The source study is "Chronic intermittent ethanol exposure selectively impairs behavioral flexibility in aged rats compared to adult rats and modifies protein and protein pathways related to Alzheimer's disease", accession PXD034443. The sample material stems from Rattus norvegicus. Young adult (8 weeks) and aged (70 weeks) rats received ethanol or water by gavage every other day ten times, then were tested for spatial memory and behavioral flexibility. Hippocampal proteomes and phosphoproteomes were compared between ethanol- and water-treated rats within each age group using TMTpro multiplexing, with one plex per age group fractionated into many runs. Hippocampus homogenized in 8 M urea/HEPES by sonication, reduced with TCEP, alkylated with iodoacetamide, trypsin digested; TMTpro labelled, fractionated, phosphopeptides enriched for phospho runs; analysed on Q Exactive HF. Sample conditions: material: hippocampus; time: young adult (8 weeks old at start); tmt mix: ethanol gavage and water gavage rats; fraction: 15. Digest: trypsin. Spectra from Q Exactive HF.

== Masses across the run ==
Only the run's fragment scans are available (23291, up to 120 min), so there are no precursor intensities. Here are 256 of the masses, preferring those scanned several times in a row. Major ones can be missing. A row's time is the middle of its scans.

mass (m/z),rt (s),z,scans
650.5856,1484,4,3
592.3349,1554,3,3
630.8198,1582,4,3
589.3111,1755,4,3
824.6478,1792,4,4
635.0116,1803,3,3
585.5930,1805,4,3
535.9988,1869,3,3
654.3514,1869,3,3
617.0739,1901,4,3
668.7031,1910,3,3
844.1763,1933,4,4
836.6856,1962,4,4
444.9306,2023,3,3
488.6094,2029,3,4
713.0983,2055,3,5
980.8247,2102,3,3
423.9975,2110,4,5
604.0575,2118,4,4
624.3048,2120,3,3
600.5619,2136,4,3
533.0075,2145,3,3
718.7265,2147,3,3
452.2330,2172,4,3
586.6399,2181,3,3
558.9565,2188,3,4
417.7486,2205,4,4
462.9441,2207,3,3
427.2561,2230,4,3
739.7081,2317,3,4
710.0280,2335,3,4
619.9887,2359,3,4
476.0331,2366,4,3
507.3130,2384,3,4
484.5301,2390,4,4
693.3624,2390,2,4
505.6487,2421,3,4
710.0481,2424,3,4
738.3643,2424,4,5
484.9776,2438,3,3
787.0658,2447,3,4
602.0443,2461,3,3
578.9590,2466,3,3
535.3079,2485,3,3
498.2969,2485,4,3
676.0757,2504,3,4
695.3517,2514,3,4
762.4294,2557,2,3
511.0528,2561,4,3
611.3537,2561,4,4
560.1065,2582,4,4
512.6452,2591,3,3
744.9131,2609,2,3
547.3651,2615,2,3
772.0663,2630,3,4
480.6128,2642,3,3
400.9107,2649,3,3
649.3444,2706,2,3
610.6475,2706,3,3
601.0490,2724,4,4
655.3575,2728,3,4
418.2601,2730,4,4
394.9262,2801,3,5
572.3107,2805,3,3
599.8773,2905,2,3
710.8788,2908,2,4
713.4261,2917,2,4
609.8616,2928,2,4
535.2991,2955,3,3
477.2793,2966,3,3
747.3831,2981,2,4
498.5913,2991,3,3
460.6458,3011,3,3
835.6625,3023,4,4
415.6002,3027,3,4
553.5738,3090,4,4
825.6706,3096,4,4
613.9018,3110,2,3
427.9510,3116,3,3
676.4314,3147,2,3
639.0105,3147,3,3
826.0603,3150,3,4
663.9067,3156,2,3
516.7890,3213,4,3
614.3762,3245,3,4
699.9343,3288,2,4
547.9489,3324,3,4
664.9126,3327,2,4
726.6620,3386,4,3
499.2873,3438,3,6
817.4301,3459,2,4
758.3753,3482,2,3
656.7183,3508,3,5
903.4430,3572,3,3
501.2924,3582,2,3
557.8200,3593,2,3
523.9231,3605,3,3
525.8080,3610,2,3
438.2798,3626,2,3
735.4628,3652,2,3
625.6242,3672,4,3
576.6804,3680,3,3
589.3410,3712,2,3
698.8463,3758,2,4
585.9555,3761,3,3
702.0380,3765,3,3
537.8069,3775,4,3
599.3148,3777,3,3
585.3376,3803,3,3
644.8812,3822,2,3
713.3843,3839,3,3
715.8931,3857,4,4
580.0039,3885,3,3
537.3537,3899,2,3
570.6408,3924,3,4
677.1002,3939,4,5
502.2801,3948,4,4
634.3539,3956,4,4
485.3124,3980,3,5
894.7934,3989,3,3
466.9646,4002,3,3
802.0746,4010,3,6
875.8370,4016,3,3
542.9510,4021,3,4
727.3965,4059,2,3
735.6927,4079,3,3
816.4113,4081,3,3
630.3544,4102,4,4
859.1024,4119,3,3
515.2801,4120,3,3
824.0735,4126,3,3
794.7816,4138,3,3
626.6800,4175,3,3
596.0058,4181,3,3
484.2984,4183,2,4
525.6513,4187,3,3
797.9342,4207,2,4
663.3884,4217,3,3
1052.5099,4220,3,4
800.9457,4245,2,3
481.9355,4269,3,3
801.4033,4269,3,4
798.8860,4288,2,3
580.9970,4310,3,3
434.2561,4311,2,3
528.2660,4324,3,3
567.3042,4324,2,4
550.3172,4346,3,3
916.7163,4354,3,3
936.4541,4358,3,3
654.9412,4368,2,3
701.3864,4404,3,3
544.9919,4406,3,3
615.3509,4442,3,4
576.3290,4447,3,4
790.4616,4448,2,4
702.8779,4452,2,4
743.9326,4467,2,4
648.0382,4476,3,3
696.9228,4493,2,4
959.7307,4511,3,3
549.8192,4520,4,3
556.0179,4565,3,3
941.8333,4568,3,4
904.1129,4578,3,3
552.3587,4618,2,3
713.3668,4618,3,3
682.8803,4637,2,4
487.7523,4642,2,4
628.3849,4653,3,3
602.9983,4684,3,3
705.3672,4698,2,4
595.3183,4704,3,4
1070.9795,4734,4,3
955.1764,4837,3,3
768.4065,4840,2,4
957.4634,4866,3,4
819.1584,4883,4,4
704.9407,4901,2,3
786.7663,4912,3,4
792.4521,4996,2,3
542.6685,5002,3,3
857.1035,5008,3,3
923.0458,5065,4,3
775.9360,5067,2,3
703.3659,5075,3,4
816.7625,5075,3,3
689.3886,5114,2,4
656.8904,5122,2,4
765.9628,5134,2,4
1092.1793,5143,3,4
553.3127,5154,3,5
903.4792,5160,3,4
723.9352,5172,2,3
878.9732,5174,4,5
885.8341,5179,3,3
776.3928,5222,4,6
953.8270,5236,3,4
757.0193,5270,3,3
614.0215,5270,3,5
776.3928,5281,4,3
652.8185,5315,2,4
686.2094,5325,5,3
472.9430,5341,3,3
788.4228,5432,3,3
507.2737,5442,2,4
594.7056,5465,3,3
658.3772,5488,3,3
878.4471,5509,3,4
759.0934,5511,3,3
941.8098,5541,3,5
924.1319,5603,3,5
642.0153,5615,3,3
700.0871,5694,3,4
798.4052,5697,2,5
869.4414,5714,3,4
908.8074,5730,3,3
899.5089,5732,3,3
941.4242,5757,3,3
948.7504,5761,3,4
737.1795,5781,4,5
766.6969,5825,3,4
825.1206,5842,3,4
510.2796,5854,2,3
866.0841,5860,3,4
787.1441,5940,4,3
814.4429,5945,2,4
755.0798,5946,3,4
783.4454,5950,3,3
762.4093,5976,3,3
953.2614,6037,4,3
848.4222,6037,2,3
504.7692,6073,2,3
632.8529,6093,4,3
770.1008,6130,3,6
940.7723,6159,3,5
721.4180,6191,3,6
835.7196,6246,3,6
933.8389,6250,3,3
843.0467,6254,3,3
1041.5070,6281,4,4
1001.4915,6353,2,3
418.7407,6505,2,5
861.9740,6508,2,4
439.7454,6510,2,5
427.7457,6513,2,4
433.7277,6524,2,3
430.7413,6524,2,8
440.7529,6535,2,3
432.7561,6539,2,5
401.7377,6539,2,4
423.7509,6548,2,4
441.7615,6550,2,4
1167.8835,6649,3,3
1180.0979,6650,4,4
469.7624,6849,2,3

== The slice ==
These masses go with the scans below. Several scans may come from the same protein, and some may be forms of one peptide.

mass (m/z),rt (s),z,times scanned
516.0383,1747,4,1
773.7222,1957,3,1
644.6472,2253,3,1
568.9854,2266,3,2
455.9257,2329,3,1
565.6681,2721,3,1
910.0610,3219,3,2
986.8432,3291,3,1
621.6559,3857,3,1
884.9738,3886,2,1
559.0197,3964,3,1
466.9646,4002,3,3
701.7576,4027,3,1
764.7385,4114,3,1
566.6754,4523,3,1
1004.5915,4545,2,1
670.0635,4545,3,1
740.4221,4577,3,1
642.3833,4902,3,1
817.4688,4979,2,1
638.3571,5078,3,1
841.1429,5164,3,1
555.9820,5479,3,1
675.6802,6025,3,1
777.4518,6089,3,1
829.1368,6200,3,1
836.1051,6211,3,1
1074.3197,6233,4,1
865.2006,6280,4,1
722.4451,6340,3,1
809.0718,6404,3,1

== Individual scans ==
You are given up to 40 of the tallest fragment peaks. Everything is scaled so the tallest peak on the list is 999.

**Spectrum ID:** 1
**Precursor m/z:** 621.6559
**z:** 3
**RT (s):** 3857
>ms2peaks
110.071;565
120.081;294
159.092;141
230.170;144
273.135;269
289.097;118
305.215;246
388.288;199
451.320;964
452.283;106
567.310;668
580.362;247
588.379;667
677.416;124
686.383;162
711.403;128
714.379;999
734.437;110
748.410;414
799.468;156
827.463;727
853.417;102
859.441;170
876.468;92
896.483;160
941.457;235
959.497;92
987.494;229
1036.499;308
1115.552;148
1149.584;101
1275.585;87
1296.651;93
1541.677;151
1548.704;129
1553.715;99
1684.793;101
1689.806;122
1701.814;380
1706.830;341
Top candidate: [TMTpro]-FDFLC[Carbamidomethyl]QC[Carbamidomethyl]HK[TMTpro] (firm)
Protein: Obg-like ATPase 1 (Ola1, A0JPJ7)
Peak annotations: 110.071: H immonium, 120.081: F immonium, 289.097: internal C[Carbamidomethyl]Q, 305.215: tag ion, 451.320: y1, 452.283: b1, 567.310: b2, 588.379: y2, 686.383: a3, 714.379: b3, 748.410: y3, 799.468: a4, 827.463: b4, 859.441: y4-NH3, 876.468: y4, 959.497: a5, 987.494: b5, 1036.499: y5, 1115.552: b6, 1149.584: y6, 1275.585: b7, 1296.651: y7

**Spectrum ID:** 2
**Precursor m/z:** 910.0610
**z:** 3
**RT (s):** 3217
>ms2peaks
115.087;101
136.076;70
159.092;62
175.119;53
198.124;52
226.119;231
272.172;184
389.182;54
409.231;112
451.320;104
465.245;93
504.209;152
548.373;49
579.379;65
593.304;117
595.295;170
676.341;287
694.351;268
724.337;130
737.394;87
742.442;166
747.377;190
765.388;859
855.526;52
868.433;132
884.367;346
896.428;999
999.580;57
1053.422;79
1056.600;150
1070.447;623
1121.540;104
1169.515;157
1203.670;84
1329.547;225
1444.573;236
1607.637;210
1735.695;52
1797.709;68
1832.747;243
Top candidate: [TMTpro]-C[Carbamidomethyl]QTAMPQYDC[Carbamidomethyl]VWC[Carbamidomethyl]EGEHPR (firm)
Protein: Plexin-B1 (Plxnb1, D3ZDX5)
Peak annotations: 136.076: Y immonium, 159.092: W immonium, 175.119: y1, 198.124: internal PQ-CO, 226.119: internal PQ, 272.172: y2, 389.182: internal PQY, 409.231: y3, 465.245: b1, 504.209: internal PQYD, 593.304: b2, 595.295: y5, 676.341: b3-H2O, 694.351: b3, 724.337: y6, 737.394: a4, 747.377: b4-H2O, 765.388: b4, 868.433: a5, 884.367: y7, 896.428: b5, 1053.422: y8-NH3, 1070.447: y8, 1121.540: b7, 1169.515: y9, 1329.547: y10, 1444.573: y11, 1607.637: y12, 1735.695: y13, 1832.747: y14

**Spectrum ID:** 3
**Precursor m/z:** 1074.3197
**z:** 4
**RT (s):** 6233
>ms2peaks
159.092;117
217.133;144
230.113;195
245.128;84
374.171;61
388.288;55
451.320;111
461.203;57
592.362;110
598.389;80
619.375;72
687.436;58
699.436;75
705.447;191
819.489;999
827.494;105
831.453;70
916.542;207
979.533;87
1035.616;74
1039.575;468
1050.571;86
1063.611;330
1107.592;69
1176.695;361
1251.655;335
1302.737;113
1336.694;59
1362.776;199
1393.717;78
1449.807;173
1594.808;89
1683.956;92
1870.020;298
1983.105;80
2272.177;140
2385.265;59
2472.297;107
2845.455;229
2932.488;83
Top candidate: [TMTpro]-SLSLNPFLWSPFESLC[Carbamidomethyl]EIGEK[TMTpro]PDPDQTFK[TMTpro] (firm)
Protein: Cell division cycle protein 27 homolog (Cdc27, Q4V8A2)
Peak annotations: 159.092: W immonium, 217.133: internal PF-CO, 230.113: internal QT, 245.128: internal PF, 374.171: internal PFE, 451.320: y1, 461.203: internal SPFE, 592.362: b3, 598.389: y2, 619.375: internal GEK[TMTpro], 687.436: b4-H2O, 699.436: y3, 705.447: b4, 819.489: b5, 827.494: y4, 916.542: b6, 1035.616: a7, 1039.575: y6, 1063.611: b7, 1176.695: b8, 1251.655: y8, 1362.776: b9, 1449.807: b10, 1683.956: y9, 1870.020: y11, 1983.105: y12, 2272.177: y14, 2385.265: y15, 2472.297: y16, 2845.455: y19, 2932.488: y20

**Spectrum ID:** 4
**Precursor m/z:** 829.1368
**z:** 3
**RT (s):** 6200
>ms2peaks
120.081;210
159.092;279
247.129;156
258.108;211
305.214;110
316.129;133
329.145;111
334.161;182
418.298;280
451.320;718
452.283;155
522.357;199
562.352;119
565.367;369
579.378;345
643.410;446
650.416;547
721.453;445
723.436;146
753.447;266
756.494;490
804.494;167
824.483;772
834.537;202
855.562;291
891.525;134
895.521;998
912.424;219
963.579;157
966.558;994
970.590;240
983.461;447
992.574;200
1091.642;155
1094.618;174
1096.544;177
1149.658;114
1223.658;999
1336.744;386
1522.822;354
Top candidate: [TMTpro]-TLSFAAAQELWELAAQK[TMTpro] (firm)
Protein: Biliverdin reductase A (Blvra, P46844)
Peak annotations: 120.081: F immonium, 159.092: W immonium, 258.108: internal QE, 305.214: tag ion, 316.129: internal WE, 329.145: internal AQE, 451.320: y1, 562.352: y2-NH3, 579.378: y2, 650.416: y3, 721.453: y4, 753.447: b4, 824.483: b5, 834.537: y5, 895.521: b6, 963.579: y6, 966.558: b7, 1094.618: b8, 1149.658: y7, 1223.658: b9, 1336.744: b10, 1522.822: b11

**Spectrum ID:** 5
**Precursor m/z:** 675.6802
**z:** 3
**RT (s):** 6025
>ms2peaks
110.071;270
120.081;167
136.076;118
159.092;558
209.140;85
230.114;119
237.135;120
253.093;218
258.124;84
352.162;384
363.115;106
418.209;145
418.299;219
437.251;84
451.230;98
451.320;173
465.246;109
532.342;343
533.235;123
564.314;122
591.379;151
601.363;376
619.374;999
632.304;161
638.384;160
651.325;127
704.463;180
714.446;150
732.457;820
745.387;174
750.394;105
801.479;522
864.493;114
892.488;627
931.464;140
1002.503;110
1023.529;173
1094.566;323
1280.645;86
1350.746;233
Top candidate: [TMTpro]-LNSLC[Carbamidomethyl]MAWLVDHVY (firm)
Protein: Protein phosphatase 2 scaffold subunit A alpha (Ppp2r1a, A0ABK0M661)
Peak annotations: 110.071: H immonium, 136.076: Y immonium, 159.092: W immonium, 209.140: internal HV-CO, 237.135: internal HV, 253.093: internal DH, 258.124: internal AW, 352.162: internal VDH, 363.115: internal C[Carbamidomethyl]MA, 418.209: y3, 418.299: b1, 451.230: internal VDHV, 465.246: internal LVDH, 532.342: b2, 533.235: y4, 591.379: a3, 601.363: b3-H2O, 619.374: b3, 632.304: y5, 704.463: a4, 714.446: b4-H2O, 732.457: b4, 745.387: y6, 864.493: a5, 892.488: b5, 931.464: y7, 1002.503: y8, 1023.529: b6, 1094.566: b7, 1280.645: b8

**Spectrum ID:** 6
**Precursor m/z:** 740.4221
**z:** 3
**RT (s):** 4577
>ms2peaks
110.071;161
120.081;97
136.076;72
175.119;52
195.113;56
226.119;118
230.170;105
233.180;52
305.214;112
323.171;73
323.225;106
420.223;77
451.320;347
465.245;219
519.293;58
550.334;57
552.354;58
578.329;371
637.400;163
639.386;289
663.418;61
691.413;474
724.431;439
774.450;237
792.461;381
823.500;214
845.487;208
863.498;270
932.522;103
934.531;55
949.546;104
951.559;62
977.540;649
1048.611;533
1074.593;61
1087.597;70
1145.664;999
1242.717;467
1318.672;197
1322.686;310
Top candidate: [TMTpro]-C[Carbamidomethyl]IITANPPPQVSWK[TMTpro] (firm)
Protein: Striated muscle-specific serine/threonine-protein kinase (Speg, Q63638)
Peak annotations: 195.113: internal PP, 226.119: internal PQ, 305.214: tag ion, 323.171: internal PPQ, 420.223: internal PPPQ, 451.320: y1, 465.245: b1, 519.293: internal PPPQV, 550.334: a2, 578.329: b2, 637.400: y2, 663.418: a3, 691.413: b3, 724.431: y3, 774.450: b4-H2O, 792.461: b4, 823.500: y4, 845.487: b5-H2O, 863.498: b5, 934.531: y5-NH3, 949.546: a6, 951.559: y5, 977.540: b6, 1048.611: y6, 1074.593: b7, 1145.664: y7, 1242.717: y8

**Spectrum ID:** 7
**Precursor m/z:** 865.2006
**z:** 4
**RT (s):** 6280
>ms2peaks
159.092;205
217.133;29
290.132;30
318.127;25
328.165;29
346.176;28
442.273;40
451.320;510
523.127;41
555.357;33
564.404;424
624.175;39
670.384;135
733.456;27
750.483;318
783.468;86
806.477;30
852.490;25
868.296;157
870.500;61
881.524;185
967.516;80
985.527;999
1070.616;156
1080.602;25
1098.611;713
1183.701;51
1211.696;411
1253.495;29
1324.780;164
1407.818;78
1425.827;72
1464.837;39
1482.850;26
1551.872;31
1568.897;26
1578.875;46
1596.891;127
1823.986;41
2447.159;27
Top candidate: [TMTpro]-HLDLSDLILTGNPFTC[Carbamidomethyl]SC[Carbamidomethyl]DIMWLK[TMTpro] (firm)
Protein: BDNF/NT-3 growth factors receptor (Ntrk2, Q63604)
Peak annotations: 159.092: W immonium, 290.132: internal MW-CO, 318.127: internal MW, 328.165: internal PFT-H2O, 346.176: internal PFT, 442.273: b1, 451.320: y1, 523.127: internal C[Carbamidomethyl]SC[Carbamidomethyl]D, 555.357: b2, 564.404: y2, 670.384: b3, 733.456: y3-NH3, 750.483: y3, 783.468: b4, 852.490: b5-H2O, 870.500: b5, 881.524: y4, 967.516: b6-H2O, 985.527: b6, 1070.616: a7, 1080.602: b7-H2O, 1098.611: b7, 1183.701: a8, 1211.696: b8, 1324.780: b9, 1407.818: b10-H2O, 1425.827: b10, 1464.837: b11-H2O, 1482.850: b11, 1568.897: a12, 1578.875: b12-H2O, 1596.891: b12, 1823.986: b14-NH3, 2447.159: b19-NH3

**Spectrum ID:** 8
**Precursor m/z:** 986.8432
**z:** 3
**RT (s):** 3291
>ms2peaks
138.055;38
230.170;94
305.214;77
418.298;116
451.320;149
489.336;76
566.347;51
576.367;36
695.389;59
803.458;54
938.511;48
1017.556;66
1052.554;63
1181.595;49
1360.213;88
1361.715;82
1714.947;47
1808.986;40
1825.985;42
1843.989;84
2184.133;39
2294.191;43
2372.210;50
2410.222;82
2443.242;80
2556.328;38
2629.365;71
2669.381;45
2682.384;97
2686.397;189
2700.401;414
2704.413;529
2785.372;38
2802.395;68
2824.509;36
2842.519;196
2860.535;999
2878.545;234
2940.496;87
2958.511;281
Top candidate: [TMTpro]-LASTGS[Phospho]VDETK[TMTpro]ENGSVEDK[TMTpro] (tentative); alternatively [TMTpro]-LAST[Phospho]GSVDETK[TMTpro]ENGSVEDK[TMTpro] (speculative)
Protein: BTB/POZ domain-containing protein 8 (Btbd8, D4A0X3)
Peak annotations (top candidate): 305.214: tag ion, 418.298: b1, 451.320: y1, 489.336: b2, 566.347: y2, 576.367: b3, 695.389: y3, 803.458: b6-H3PO4, 938.511: y6, 1017.556: b8-H3PO4, 1052.554: y7, 1181.595: y8, 1714.947: y10, 1808.986: b12-H3PO4, 1825.985: y11-H2O, 1843.989: y11, 2184.133: y15-H3PO4, 2372.210: y17-H3PO4, 2410.222: b18-H3PO4, 2443.242: y18-H3PO4, 2958.511: parent

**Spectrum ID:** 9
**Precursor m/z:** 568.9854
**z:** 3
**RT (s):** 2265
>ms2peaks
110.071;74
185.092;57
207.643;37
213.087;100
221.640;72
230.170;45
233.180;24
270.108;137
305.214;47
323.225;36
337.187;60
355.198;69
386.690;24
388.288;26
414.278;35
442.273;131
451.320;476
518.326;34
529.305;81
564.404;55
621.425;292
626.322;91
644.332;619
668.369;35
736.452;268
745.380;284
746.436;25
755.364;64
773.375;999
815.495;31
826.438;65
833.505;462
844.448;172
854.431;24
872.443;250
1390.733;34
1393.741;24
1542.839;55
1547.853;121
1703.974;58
Top candidate: [TMTpro]-HSDEVPDGIK[TMTpro] (firm)
Protein: ERO1-like protein alpha (Ero1a, Q8R4A1)
Peak annotations: 110.071: H immonium, 185.092: internal PD-CO, 213.087: internal PD, 221.640: b1(2+), 270.108: internal PDG, 305.214: tag ion, 414.278: a1, 442.273: b1, 451.320: y1, 529.305: b2, 564.404: y2, 621.425: y3, 626.322: b3-H2O, 644.332: b3, 736.452: y4, 745.380: a4, 755.364: b4-H2O, 773.375: b4, 815.495: y5-H2O, 833.505: y5, 844.448: a5, 854.431: b5-H2O, 872.443: b5

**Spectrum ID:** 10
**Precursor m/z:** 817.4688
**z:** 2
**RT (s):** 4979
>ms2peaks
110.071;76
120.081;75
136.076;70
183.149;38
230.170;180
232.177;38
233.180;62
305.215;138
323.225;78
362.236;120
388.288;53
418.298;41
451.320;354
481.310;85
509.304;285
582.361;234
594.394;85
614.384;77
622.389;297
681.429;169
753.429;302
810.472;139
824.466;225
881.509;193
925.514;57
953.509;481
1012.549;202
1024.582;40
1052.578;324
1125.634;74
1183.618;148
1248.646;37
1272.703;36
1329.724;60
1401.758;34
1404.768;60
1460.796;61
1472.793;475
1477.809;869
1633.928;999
Top candidate: [TMTpro]-GFIMAEVMK[TMTpro] (firm)
Protein: Obg-like ATPase 1 (Ola1, A0JPJ7)
Peak annotations: 120.081: F immonium, 305.215: tag ion, 362.236: b1, 451.320: y1, 481.310: a2, 509.304: b2, 582.361: y2, 594.394: a3, 622.389: b3, 681.429: y3, 753.429: b4, 810.472: y4, 824.466: b5, 881.509: y5, 925.514: a6, 953.509: b6, 1012.549: y6, 1024.582: a7, 1052.578: b7, 1125.634: y7, 1183.618: b8, 1272.703: y8, 1633.928: parent

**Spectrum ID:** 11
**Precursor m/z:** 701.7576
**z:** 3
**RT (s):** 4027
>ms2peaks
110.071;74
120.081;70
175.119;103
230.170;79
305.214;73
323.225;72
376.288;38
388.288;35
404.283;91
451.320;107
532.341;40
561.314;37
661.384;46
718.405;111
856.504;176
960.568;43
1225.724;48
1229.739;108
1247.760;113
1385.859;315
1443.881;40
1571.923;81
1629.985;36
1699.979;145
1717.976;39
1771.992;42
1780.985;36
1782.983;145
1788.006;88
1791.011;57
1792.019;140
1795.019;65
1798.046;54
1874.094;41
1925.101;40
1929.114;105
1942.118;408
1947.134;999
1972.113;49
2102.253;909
Top candidate: [TMTpro]-VQGEPK[TMTpro]PVVSWLR (firm)
Protein: Striated muscle-specific serine/threonine-protein kinase (Speg, Q63638)
Peak annotations: 175.119: y1, 305.214: tag ion, 376.288: a1, 404.283: b1, 532.341: b2, 561.314: y4, 718.405: b4, 856.504: y7, 1229.739: b6-H2O, 1247.760: b6, 1385.859: y9, 1443.881: b8, 1571.923: y11, 1629.985: b10, 1699.979: y12, 1798.046: b11-H2O

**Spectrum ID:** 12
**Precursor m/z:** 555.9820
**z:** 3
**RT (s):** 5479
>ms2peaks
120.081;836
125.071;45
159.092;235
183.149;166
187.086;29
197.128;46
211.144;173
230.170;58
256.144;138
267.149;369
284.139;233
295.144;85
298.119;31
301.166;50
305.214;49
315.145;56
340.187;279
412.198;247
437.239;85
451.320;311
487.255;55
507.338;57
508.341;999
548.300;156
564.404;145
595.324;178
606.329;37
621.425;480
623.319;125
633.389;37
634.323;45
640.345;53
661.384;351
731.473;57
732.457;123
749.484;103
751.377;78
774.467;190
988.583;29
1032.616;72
Top candidate: FFPLEPWQIGK[TMTpro] (firm)
Protein: D-dopachrome decarboxylase (Ddt, P80254)
Peak annotations: 120.081: F immonium, 159.092: W immonium, 183.149: internal PL-CO, 211.144: internal PL, 256.144: internal PW-CO, 267.149: a2, 284.139: internal PW, 295.144: b2, 305.214: tag ion, 315.145: internal WQ, 340.187: internal PLE, 412.198: internal PWQ, 437.239: internal PLEP, 451.320: y1, 487.255: internal FPLE, 508.341: y2, 606.329: a5, 621.425: y3, 623.319: internal PLEPW, 634.323: b5, 731.473: y4-H2O, 732.457: y4-NH3, 749.484: y4, 751.377: internal PLEPWQ, 1032.616: y6

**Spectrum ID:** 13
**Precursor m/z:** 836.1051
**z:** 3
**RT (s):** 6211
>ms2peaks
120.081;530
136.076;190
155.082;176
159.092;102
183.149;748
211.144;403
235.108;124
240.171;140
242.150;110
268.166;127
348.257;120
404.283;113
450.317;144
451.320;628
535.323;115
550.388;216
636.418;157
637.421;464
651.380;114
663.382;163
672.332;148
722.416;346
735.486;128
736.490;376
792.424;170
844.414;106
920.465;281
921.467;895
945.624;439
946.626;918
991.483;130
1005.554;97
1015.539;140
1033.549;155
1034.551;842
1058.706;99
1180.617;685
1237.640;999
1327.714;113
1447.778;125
Top candidate: [TMTpro]-AGFAALQLEYFFTAGPDEVR (good)
Protein: Obg-like ATPase 1 (Ola1, A0JPJ7)
Peak annotations: 120.081: F immonium, 136.076: Y immonium, 348.257: a1, 651.380: b4, 672.332: y6, 722.416: b5, 844.414: y8, 991.483: y9

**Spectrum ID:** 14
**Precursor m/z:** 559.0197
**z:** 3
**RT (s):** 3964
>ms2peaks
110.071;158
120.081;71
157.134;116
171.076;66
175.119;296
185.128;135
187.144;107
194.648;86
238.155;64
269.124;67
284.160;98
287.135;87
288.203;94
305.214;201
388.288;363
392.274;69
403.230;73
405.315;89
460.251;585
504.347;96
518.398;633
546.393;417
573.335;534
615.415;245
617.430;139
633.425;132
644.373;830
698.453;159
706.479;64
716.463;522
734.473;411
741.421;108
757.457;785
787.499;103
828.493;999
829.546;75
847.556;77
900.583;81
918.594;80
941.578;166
Top candidate: K[TMTpro]LSTIALALGVER (firm)
Protein: Protein phosphatase 2 scaffold subunit A alpha (Ppp2r1a, A0ABK0M661)
Peak annotations: 157.134: internal IA-CO, 175.119: y1, 185.128: internal IA, 287.135: y2-NH3, 305.214: tag ion, 403.230: y3, 405.315: a1, 460.251: y4, 518.398: a2, 546.393: b2, 573.335: y5, 615.415: b3-H2O, 633.425: b3, 644.373: y6, 706.479: a4, 716.463: b4-H2O, 734.473: b4, 757.457: y7, 828.493: y8, 829.546: b5-H2O, 847.556: b5, 900.583: b6-H2O, 918.594: b6, 941.578: y9

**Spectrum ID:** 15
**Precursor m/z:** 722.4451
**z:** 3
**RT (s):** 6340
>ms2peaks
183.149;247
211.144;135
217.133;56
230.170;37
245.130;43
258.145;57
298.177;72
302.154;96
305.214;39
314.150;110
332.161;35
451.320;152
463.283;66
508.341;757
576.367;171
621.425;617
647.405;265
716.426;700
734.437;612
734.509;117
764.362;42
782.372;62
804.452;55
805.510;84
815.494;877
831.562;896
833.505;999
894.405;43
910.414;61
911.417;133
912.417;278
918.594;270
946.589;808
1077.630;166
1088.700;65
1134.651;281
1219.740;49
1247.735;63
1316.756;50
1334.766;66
Top candidate: [TMTpro]-SALASVIMGLSPILGK[TMTpro] (firm)
Protein: Protein phosphatase 2 scaffold subunit A alpha (Ppp2r1a, A0ABK0M661)
Peak annotations: 183.149: internal PI-CO, 211.144: internal PI, 245.130: internal IM, 258.145: internal ASV, 298.177: internal LSP, 302.154: internal IMG, 305.214: tag ion, 451.320: y1, 463.283: b2, 508.341: y2, 576.367: b3, 621.425: y3, 647.405: b4, 716.426: b5-H2O, 734.437: b5, 734.509: y4, 805.510: a6, 815.494: b6-H2O, 831.562: y5, 833.505: b6, 918.594: y6, 946.589: b7, 1077.630: b8, 1088.700: y8, 1134.651: b9, 1219.740: y9, 1247.735: b10, 1316.756: b11-H2O, 1334.766: b11

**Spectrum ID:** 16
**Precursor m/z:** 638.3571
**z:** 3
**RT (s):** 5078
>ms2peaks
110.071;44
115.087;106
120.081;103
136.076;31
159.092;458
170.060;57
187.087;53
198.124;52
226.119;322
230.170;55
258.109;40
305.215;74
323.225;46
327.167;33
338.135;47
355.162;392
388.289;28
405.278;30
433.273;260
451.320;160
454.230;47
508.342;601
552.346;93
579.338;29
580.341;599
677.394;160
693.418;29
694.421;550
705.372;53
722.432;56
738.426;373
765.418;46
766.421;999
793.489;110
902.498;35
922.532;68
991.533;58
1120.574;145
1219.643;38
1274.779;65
Top candidate: [TMTpro]-QFWPQEVWGK[TMTpro] (firm)
Protein: Squalene synthase (Fdft1, Q02769)
Peak annotations: 120.081: F immonium, 159.092: W immonium, 198.124: internal PQ-CO, 226.119: internal PQ, 258.109: internal QE, 305.215: tag ion, 355.162: internal PQE, 405.278: a1, 433.273: b1, 451.320: y1, 454.230: internal PQEV, 508.342: y2, 552.346: a2, 580.341: b2, 677.394: y3-NH3, 694.421: y3, 738.426: a3, 766.421: b3, 793.489: y4, 922.532: y5, 991.533: b5, 1120.574: b6, 1219.643: b7

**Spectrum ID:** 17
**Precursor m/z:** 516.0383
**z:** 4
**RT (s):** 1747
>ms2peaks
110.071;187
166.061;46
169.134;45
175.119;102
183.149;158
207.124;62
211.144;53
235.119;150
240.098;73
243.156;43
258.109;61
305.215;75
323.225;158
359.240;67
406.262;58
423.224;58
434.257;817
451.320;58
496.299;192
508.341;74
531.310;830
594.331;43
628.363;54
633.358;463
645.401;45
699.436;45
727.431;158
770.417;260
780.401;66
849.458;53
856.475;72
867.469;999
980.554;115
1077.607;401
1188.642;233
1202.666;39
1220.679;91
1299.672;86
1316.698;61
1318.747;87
Top candidate: [TMTpro]-EPPVEQPLPHHHALR (firm)
Protein: Plexin-B1 (Plxnb1, D3ZDX5)
Peak annotations: 110.071: H immonium, 175.119: y1, 183.149: internal PL-CO, 207.124: internal PH-CO, 211.144: internal PL, 235.119: internal PH, 240.098: internal EQ-H2O, 258.109: internal EQ, 305.215: tag ion, 359.240: y3, 406.262: a1, 423.224: internal PPVE, 434.257: b1, 496.299: y4, 531.310: b2, 628.363: b3, 633.358: y5, 699.436: a4, 727.431: b4, 770.417: y6, 856.475: b5, 867.469: y7, 980.554: y8, 1077.607: y9, 1188.642: y10-NH3, 1316.698: y11-H2O

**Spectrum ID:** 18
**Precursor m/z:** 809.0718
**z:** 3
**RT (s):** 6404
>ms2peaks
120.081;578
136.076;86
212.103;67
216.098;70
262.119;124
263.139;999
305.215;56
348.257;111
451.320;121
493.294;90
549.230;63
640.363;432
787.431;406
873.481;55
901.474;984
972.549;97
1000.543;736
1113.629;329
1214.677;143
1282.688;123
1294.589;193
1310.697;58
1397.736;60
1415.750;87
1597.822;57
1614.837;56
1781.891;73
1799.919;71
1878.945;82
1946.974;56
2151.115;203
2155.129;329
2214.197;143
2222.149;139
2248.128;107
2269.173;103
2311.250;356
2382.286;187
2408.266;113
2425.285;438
Top candidate: [TMTpro]-STFFNVLTNSQASAENFPF (firm)
Protein: Obg-like ATPase 1 (Ola1, A0JPJ7)
Peak annotations: 120.081: F immonium, 216.098: internal TN, 262.119: internal FN, 263.139: y2, 305.215: tag ion, 493.294: b2, 640.363: b3, 787.431: b4, 873.481: a5, 901.474: b5, 972.549: a6, 1000.543: b6, 1113.629: b7, 1214.677: b8, 1310.697: b9-H2O, 1397.736: b10-H2O, 1415.750: b10, 1597.822: b12-NH3, 1614.837: b12

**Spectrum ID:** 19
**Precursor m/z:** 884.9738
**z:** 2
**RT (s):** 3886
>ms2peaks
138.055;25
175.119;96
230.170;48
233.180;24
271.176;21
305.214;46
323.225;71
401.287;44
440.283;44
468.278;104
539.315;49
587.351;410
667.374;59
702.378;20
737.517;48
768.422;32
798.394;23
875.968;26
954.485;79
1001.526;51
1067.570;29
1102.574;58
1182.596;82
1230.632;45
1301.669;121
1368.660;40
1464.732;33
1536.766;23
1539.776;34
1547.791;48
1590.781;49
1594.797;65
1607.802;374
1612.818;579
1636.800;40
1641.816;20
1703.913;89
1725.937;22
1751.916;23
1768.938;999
Top candidate: [TMTpro]-YAQTGEIDGELLR (firm)
Protein: MTCL family member 3 (Mtcl3, A0ABK0L8H3)
Peak annotations: 175.119: y1, 271.176: y2-NH3, 305.214: tag ion, 401.287: y3, 440.283: a1, 468.278: b1, 539.315: b2, 587.351: y5, 667.374: b3, 702.378: y6, 768.422: b4, 875.968: parent-H2O(2+), 954.485: b6, 1001.526: y9, 1067.570: b7, 1102.574: y10, 1182.596: b8, 1230.632: y11, 1301.669: y12, 1368.660: b10, 1768.938: parent

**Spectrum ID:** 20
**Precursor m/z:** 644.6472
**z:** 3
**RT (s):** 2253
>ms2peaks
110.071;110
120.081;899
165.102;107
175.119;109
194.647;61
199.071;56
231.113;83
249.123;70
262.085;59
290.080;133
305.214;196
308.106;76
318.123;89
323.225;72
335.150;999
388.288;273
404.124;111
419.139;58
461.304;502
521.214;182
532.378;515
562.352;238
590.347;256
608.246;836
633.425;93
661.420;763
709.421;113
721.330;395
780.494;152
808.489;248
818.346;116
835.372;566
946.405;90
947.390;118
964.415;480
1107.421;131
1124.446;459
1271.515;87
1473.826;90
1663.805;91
Top candidate: VK[TMTpro]EFC[Carbamidomethyl]ENLSADC[Carbamidomethyl]R (firm)
Protein: Protein phosphatase 2 scaffold subunit A alpha (Ppp2r1a, A0ABK0M661)
Peak annotations: 120.081: F immonium, 175.119: y1, 262.085: internal C[Carbamidomethyl]E-CO, 290.080: internal C[Carbamidomethyl]E, 305.214: tag ion, 308.106: internal FC[Carbamidomethyl], 318.123: y2-NH3, 335.150: y2, 404.124: internal C[Carbamidomethyl]EN, 521.214: y4, 532.378: b2, 562.352: internal K[TMTpro]E, 608.246: y5, 633.425: a3, 661.420: b3, 709.421: internal K[TMTpro]EF, 721.330: y6, 780.494: a4, 808.489: b4, 818.346: y7-NH3, 835.372: y7, 946.405: y8-H2O, 947.390: y8-NH3, 964.415: y8, 1107.421: y9-NH3, 1124.446: y9, 1271.515: y10

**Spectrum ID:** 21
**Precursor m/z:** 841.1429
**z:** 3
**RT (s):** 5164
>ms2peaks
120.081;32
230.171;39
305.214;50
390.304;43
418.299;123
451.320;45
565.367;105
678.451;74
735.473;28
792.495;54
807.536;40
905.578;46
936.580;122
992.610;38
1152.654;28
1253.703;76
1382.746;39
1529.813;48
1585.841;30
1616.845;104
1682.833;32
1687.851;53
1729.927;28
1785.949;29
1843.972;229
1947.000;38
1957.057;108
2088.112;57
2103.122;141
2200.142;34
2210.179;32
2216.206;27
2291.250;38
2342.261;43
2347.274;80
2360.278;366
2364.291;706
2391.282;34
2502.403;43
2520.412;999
Top candidate: unknown

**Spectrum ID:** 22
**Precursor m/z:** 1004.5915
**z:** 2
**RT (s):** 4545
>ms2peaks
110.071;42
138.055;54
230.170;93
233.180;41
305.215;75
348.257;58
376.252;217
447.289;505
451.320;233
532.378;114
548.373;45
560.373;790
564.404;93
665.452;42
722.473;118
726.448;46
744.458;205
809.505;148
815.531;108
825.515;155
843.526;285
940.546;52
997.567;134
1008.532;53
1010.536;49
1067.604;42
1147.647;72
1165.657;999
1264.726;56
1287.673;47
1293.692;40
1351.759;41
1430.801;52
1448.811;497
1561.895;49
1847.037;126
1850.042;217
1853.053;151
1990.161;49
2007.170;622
Top candidate: [TMTpro]-AALPSVPAGMSGTLK[TMTpro] (firm)
Protein: BTB/POZ domain-containing protein 8 (Btbd8, D4A0X3)
Peak annotations: 305.215: tag ion, 348.257: a1, 376.252: b1, 447.289: b2, 451.320: y1, 532.378: a3, 560.373: b3, 564.404: y2, 665.452: y3, 722.473: y4, 726.448: b5-H2O, 744.458: b5, 809.505: y5, 815.531: a6, 825.515: b6-H2O, 843.526: b6, 940.546: y6, 997.567: y7, 1147.647: y9-H2O, 1165.657: y9, 1264.726: y10, 1351.759: y11, 1430.801: y12-H2O, 1448.811: y12, 1561.895: y13

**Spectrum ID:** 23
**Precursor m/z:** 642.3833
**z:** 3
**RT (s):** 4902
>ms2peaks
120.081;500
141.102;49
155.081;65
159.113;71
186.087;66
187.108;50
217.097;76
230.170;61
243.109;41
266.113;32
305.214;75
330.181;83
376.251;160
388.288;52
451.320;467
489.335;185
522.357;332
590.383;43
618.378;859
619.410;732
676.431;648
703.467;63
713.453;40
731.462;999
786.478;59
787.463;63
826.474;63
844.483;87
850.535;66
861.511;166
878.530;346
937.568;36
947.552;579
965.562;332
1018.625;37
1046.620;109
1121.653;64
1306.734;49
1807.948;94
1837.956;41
Top candidate: [TMTpro]-AIELFSVGQGPAK[TMTpro] (firm)
Protein: Glycylpeptide N-tetradecanoyltransferase 1 (Nmt1, Q8K1Q0)
Peak annotations: 120.081: F immonium, 155.081: internal GP, 159.113: internal SV-CO, 186.087: internal GQ, 187.108: internal SV, 243.109: internal GQG, 305.214: tag ion, 376.251: b1, 451.320: y1, 489.335: b2, 522.357: y2, 590.383: a3, 618.378: b3, 619.410: y3, 676.431: y4, 703.467: a4, 713.453: b4-H2O, 731.462: b4, 787.463: y5-NH3, 844.483: y6-NH3, 850.535: a5, 861.511: y6, 878.530: b5, 937.568: a6, 947.552: b6-H2O, 965.562: b6, 1046.620: b7-H2O, 1121.653: b8, 1306.734: b10

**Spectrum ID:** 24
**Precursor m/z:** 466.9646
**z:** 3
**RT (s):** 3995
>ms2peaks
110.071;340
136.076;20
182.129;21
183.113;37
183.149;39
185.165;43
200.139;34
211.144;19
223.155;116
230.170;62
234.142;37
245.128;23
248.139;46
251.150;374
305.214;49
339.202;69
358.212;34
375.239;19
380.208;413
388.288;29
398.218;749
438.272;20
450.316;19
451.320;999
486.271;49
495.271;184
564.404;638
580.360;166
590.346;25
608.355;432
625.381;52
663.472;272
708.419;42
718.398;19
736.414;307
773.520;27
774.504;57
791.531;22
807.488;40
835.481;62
Top candidate: no peptide assigned

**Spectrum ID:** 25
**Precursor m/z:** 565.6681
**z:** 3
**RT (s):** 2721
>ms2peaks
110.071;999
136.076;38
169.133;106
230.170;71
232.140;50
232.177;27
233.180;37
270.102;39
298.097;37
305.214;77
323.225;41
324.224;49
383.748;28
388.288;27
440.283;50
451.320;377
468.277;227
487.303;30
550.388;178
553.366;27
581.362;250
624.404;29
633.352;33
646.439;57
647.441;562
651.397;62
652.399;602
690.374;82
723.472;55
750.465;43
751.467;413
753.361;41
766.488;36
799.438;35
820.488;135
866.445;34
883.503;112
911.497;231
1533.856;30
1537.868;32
Top candidate: [TMTpro]-YIAVC[Carbamidomethyl]HPVK[TMTpro] (firm)
Protein: Mu-type opioid receptor (Oprm1, P33535) (or a close relative)
Peak annotations: 110.071: H immonium, 136.076: Y immonium, 270.102: internal C[Carbamidomethyl]H-CO, 298.097: internal C[Carbamidomethyl]H, 305.214: tag ion, 324.224: y3(2+), 440.283: a1, 451.320: y1, 468.277: b1, 550.388: y2, 553.366: a2, 581.362: b2, 624.404: a3, 647.441: y3, 652.399: b3, 723.472: a4, 751.467: b4, 766.488: y4-H2O, 883.503: a5, 911.497: b5

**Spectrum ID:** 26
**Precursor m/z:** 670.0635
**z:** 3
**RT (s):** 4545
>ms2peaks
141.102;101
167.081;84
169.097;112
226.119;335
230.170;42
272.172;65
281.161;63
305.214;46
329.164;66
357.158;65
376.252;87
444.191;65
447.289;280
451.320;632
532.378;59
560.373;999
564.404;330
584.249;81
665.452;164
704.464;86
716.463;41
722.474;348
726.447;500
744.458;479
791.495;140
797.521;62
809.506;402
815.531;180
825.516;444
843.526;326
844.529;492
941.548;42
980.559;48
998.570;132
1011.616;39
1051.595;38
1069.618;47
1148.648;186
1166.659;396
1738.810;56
Same neutral mass as scan 22, at another charge and at about the same time. Shared peaks include scan 22's b3, b5, b6, y1, y2, y3, y4 and y5.
Top candidate: [TMTpro]-AALPSVPAGMSGTLK[TMTpro] (firm)
Protein: BTB/POZ domain-containing protein 8 (Btbd8, D4A0X3)
Peak annotations: 141.102: internal PA-CO, 169.097: internal PA, 226.119: internal PAG, 305.214: tag ion, 357.158: internal PAGM, 376.252: b1, 444.191: internal PAGMS, 447.289: b2, 451.320: y1, 532.378: a3, 560.373: b3, 564.404: y2, 665.452: y3, 704.464: y4-H2O, 716.463: a5, 722.474: y4, 726.447: b5-H2O, 744.458: b5, 791.495: y5-H2O, 809.506: y5, 815.531: a6, 825.516: b6-H2O, 843.526: b6, 1011.616: b8

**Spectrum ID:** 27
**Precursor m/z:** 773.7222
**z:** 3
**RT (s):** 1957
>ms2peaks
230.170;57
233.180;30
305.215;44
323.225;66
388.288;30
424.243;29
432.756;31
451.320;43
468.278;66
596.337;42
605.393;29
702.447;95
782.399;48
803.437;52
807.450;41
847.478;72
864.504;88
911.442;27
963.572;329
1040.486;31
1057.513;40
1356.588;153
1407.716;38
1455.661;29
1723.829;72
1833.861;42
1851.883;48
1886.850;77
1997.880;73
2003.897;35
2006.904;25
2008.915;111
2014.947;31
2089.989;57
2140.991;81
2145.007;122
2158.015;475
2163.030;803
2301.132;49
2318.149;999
Top candidate: [TMTpro]-YQGEEENSDVPC[Carbamidomethyl]RK[TMTpro] (firm)
Protein: Rap guanine nucleotide exchange factor 5 (Rapgef5, P83900)
Peak annotations: 305.215: tag ion, 424.243: y4-NH3(2+), 432.756: y4(2+), 451.320: y1, 468.278: b1, 596.337: b2, 782.399: b4, 847.478: y4-NH3, 864.504: y4, 911.442: b5, 963.572: y5, 1040.486: b6, 1356.588: b9, 1455.661: b10, 1723.829: y12, 1833.861: y13-H2O, 1851.883: y13

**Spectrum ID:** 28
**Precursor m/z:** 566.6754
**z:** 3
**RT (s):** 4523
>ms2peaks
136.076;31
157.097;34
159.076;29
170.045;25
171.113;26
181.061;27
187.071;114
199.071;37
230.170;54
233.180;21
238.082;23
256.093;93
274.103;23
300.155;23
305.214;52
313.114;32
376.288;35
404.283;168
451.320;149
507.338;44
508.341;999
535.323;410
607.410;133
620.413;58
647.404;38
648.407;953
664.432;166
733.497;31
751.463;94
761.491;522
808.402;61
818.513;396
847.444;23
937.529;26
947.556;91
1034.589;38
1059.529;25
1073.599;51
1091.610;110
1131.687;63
Top candidate: [TMTpro]-VMLLGESGVGK[TMTpro] (firm)
Protein: GTP-binding protein REM 2 (Rem2, Q9WTY2)
Peak annotations: 157.097: internal GV, 159.076: internal GE-CO, 171.113: internal LG, 187.071: internal GE, 256.093: internal GES-H2O, 274.103: internal GES, 300.155: internal LGE, 305.214: tag ion, 376.288: a1, 404.283: b1, 451.320: y1, 508.341: y2, 535.323: b2, 607.410: y3, 620.413: a3, 647.404: y4-NH3, 648.407: b3, 664.432: y4, 733.497: a4, 751.463: y5, 761.491: b4, 818.513: b5, 937.529: y7, 947.556: b6, 1034.589: b7, 1073.599: b8-H2O, 1091.610: b8

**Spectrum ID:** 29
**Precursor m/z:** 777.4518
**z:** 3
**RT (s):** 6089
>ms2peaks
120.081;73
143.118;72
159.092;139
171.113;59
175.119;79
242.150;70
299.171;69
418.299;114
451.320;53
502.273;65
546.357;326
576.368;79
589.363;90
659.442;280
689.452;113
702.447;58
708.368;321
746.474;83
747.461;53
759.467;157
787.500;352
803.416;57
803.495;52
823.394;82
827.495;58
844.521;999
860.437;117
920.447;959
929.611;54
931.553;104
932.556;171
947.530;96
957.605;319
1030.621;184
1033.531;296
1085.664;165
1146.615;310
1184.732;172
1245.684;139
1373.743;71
Top candidate: [TMTpro]-IQLQGLQVLLPDYLQER (firm)
Protein: BMP/retinoic acid-inducible neural-specific protein 3 (Brinp3, Q8K1M7)
Peak annotations: 143.118: internal GL-CO, 171.113: internal GL, 175.119: y1, 242.150: internal QL, 299.171: internal LQG, 418.299: b1, 546.357: b2, 659.442: b3, 708.368: y5, 787.500: b4, 823.394: y6, 827.495: b5-NH3, 844.521: b5, 920.447: y7, 929.611: a6, 957.605: b6, 1033.531: y8, 1085.664: b7, 1146.615: y9, 1184.732: b8, 1245.684: y10, 1373.743: y11

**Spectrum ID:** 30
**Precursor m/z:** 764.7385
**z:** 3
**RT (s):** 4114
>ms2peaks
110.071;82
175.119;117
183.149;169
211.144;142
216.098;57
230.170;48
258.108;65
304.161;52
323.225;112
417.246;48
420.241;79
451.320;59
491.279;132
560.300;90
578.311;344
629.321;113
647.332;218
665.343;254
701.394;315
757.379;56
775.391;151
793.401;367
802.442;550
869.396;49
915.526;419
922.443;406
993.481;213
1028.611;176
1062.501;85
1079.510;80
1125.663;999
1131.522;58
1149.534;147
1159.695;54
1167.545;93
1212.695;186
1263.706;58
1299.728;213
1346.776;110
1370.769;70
Top candidate: [TMTpro]-DASSQEASSPLLTGQVLER (firm)
Protein: Conserved oligomeric Golgi complex subunit 2 (Cog2, A6KJ08)
Peak annotations: 175.119: y1, 183.149: internal PL-CO, 211.144: internal PL, 216.098: internal SQ, 258.108: internal QE, 304.161: y2, 417.246: y3, 420.241: b1, 491.279: b2, 560.300: b3-H2O, 578.311: b3, 647.332: b4-H2O, 665.343: b4, 701.394: y6, 775.391: b5-H2O, 793.401: b5, 802.442: y7, 915.526: y8, 922.443: b6, 993.481: b7, 1028.611: y9, 1062.501: b8-H2O, 1125.663: y10, 1149.534: b9-H2O, 1167.545: b9, 1212.695: y11, 1299.728: y12, 1370.769: y13

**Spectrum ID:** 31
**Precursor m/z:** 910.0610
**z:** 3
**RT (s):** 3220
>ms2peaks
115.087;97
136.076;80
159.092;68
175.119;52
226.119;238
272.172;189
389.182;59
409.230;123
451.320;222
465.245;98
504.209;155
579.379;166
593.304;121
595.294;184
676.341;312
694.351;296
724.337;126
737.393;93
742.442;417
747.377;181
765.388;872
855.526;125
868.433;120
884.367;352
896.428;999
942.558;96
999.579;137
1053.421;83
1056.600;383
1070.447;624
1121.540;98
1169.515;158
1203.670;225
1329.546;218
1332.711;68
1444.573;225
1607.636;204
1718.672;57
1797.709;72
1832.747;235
Same precursor as scan 2 and at about the same time. Recurring here: scan 2's y6, y7, y8, y9, y10, y11, y12 and y14.
Top candidate: [TMTpro]-C[Carbamidomethyl]QTAMPQYDC[Carbamidomethyl]VWC[Carbamidomethyl]EGEHPR (firm)
Protein: Plexin-B1 (Plxnb1, D3ZDX5)
Peak annotations: 136.076: Y immonium, 159.092: W immonium, 175.119: y1, 226.119: internal PQ, 272.172: y2, 389.182: internal PQY, 409.230: y3, 465.245: b1, 504.209: internal PQYD, 593.304: b2, 595.294: y5, 676.341: b3-H2O, 694.351: b3, 724.337: y6, 737.393: a4, 747.377: b4-H2O, 765.388: b4, 868.433: a5, 884.367: y7, 896.428: b5, 1053.421: y8-NH3, 1070.447: y8, 1121.540: b7, 1169.515: y9, 1329.546: y10, 1444.573: y11, 1607.636: y12, 1718.672: y13-NH3, 1832.747: y14

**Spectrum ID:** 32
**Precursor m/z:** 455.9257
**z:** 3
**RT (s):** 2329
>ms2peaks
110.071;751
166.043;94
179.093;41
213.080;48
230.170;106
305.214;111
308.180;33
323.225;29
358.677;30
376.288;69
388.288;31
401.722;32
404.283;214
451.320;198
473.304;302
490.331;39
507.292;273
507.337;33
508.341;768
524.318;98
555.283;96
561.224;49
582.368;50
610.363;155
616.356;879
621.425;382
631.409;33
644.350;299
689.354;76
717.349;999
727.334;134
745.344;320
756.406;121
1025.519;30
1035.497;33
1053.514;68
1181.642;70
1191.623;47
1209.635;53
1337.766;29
Top candidate: [TMTpro]-VS[Phospho]SLSGK[TMTpro] (fair)
Peak annotations: 305.214: tag ion, 376.288: a1, 404.283: b1, 451.320: y1, 473.304: b2-H3PO4, 490.331: y2-H2O, 508.341: y2

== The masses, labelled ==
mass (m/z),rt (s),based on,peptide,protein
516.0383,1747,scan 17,[TMTpro]-EPPVEQPLPHHHALR,Plxnb1
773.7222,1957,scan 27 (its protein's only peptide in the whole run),[TMTpro]-YQGEEENSDVPC[Carbamidomethyl]RK[TMTpro],Rapgef5 (rests on one peptide)
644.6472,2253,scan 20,VK[TMTpro]EFC[Carbamidomethyl]ENLSADC[Carbamidomethyl]R,Ppp2r1a
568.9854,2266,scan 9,[TMTpro]-HSDEVPDGIK[TMTpro],Ero1a
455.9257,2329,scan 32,[TMTpro]-VS[Phospho]SLSGK[TMTpro] (uncertain),-
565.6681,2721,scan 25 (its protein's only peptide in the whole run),[TMTpro]-YIAVC[Carbamidomethyl]HPVK[TMTpro],Oprm1 (or a close relative) (rests on one peptide)
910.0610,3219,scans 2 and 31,[TMTpro]-C[Carbamidomethyl]QTAMPQYDC[Carbamidomethyl]VWC[Carbamidomethyl]EGEHPR,Plxnb1
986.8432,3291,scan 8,[TMTpro]-LASTGS[Phospho]VDETK[TMTpro]ENGSVEDK[TMTpro] (site uncertain),Btbd8
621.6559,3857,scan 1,[TMTpro]-FDFLC[Carbamidomethyl]QC[Carbamidomethyl]HK[TMTpro],Ola1
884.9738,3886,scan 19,[TMTpro]-YAQTGEIDGELLR,Mtcl3
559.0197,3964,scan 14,K[TMTpro]LSTIALALGVER,Ppp2r1a
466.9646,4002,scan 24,no label,-
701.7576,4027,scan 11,[TMTpro]-VQGEPK[TMTpro]PVVSWLR,Speg
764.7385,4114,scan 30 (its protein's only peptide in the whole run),[TMTpro]-DASSQEASSPLLTGQVLER,Cog2 (rests on one peptide)
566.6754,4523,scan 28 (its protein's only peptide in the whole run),[TMTpro]-VMLLGESGVGK[TMTpro],Rem2 (rests on one peptide)
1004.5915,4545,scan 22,[TMTpro]-AALPSVPAGMSGTLK[TMTpro],Btbd8
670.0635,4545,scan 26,[TMTpro]-AALPSVPAGMSGTLK[TMTpro],Btbd8
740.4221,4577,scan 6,[TMTpro]-C[Carbamidomethyl]IITANPPPQVSWK[TMTpro],Speg
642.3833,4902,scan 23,[TMTpro]-AIELFSVGQGPAK[TMTpro],Nmt1
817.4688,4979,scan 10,[TMTpro]-GFIMAEVMK[TMTpro],Ola1
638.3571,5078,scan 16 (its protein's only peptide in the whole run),[TMTpro]-QFWPQEVWGK[TMTpro],Fdft1 (rests on one peptide)
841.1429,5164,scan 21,no label,-
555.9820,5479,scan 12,FFPLEPWQIGK[TMTpro],Ddt
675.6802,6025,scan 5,[TMTpro]-LNSLC[Carbamidomethyl]MAWLVDHVY,Ppp2r1a
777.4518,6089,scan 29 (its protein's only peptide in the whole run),[TMTpro]-IQLQGLQVLLPDYLQER,Brinp3 (rests on one peptide)
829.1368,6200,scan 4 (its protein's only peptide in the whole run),[TMTpro]-TLSFAAAQELWELAAQK[TMTpro],Blvra (rests on one peptide)
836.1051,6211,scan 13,[TMTpro]-AGFAALQLEYFFTAGPDEVR,Ola1
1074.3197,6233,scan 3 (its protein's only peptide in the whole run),[TMTpro]-SLSLNPFLWSPFESLC[Carbamidomethyl]EIGEK[TMTpro]PDPDQTFK[TMTpro],Cdc27 (rests on one peptide)
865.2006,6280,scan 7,[TMTpro]-HLDLSDLILTGNPFTC[Carbamidomethyl]SC[Carbamidomethyl]DIMWLK[TMTpro],Ntrk2
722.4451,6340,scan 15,[TMTpro]-SALASVIMGLSPILGK[TMTpro],Ppp2r1a
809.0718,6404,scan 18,[TMTpro]-STFFNVLTNSQASAENFPF,Ola1

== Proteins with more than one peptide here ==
- Scans 1, 10, 13 and 18: 4 peptides of Obg-like ATPase 1 (Ola1, A0JPJ7). These scans cover residues 36-54, 71-79, 298-317 and 341-349 of its 396 residues.
- Scans 2, 17 and 31: 2 peptides of Plexin-B1 (Plxnb1, D3ZDX5). These scans cover residues 1030-1048 and 1424-1438 of its 2121 residues.
- Scans 5, 14, 15 and 20: 4 peptides of Protein phosphatase 2 scaffold subunit A alpha (Ppp2r1a, A0ABK0M661). These scans cover residues 34-46, 306-318, 343-358 and 443-456 of its 593 residues.
- Scans 6 and 11: 2 peptides of Striated muscle-specific serine/threonine-protein kinase (Speg, Q63638). These scans cover residues 748-761 and 897-909 of its 3259 residues.
- Scans 8, 22 and 26: 2 peptides of BTB/POZ domain-containing protein 8 (Btbd8, D4A0X3). These scans cover residues 725-743 and 1103-1117 of its 1749 residues.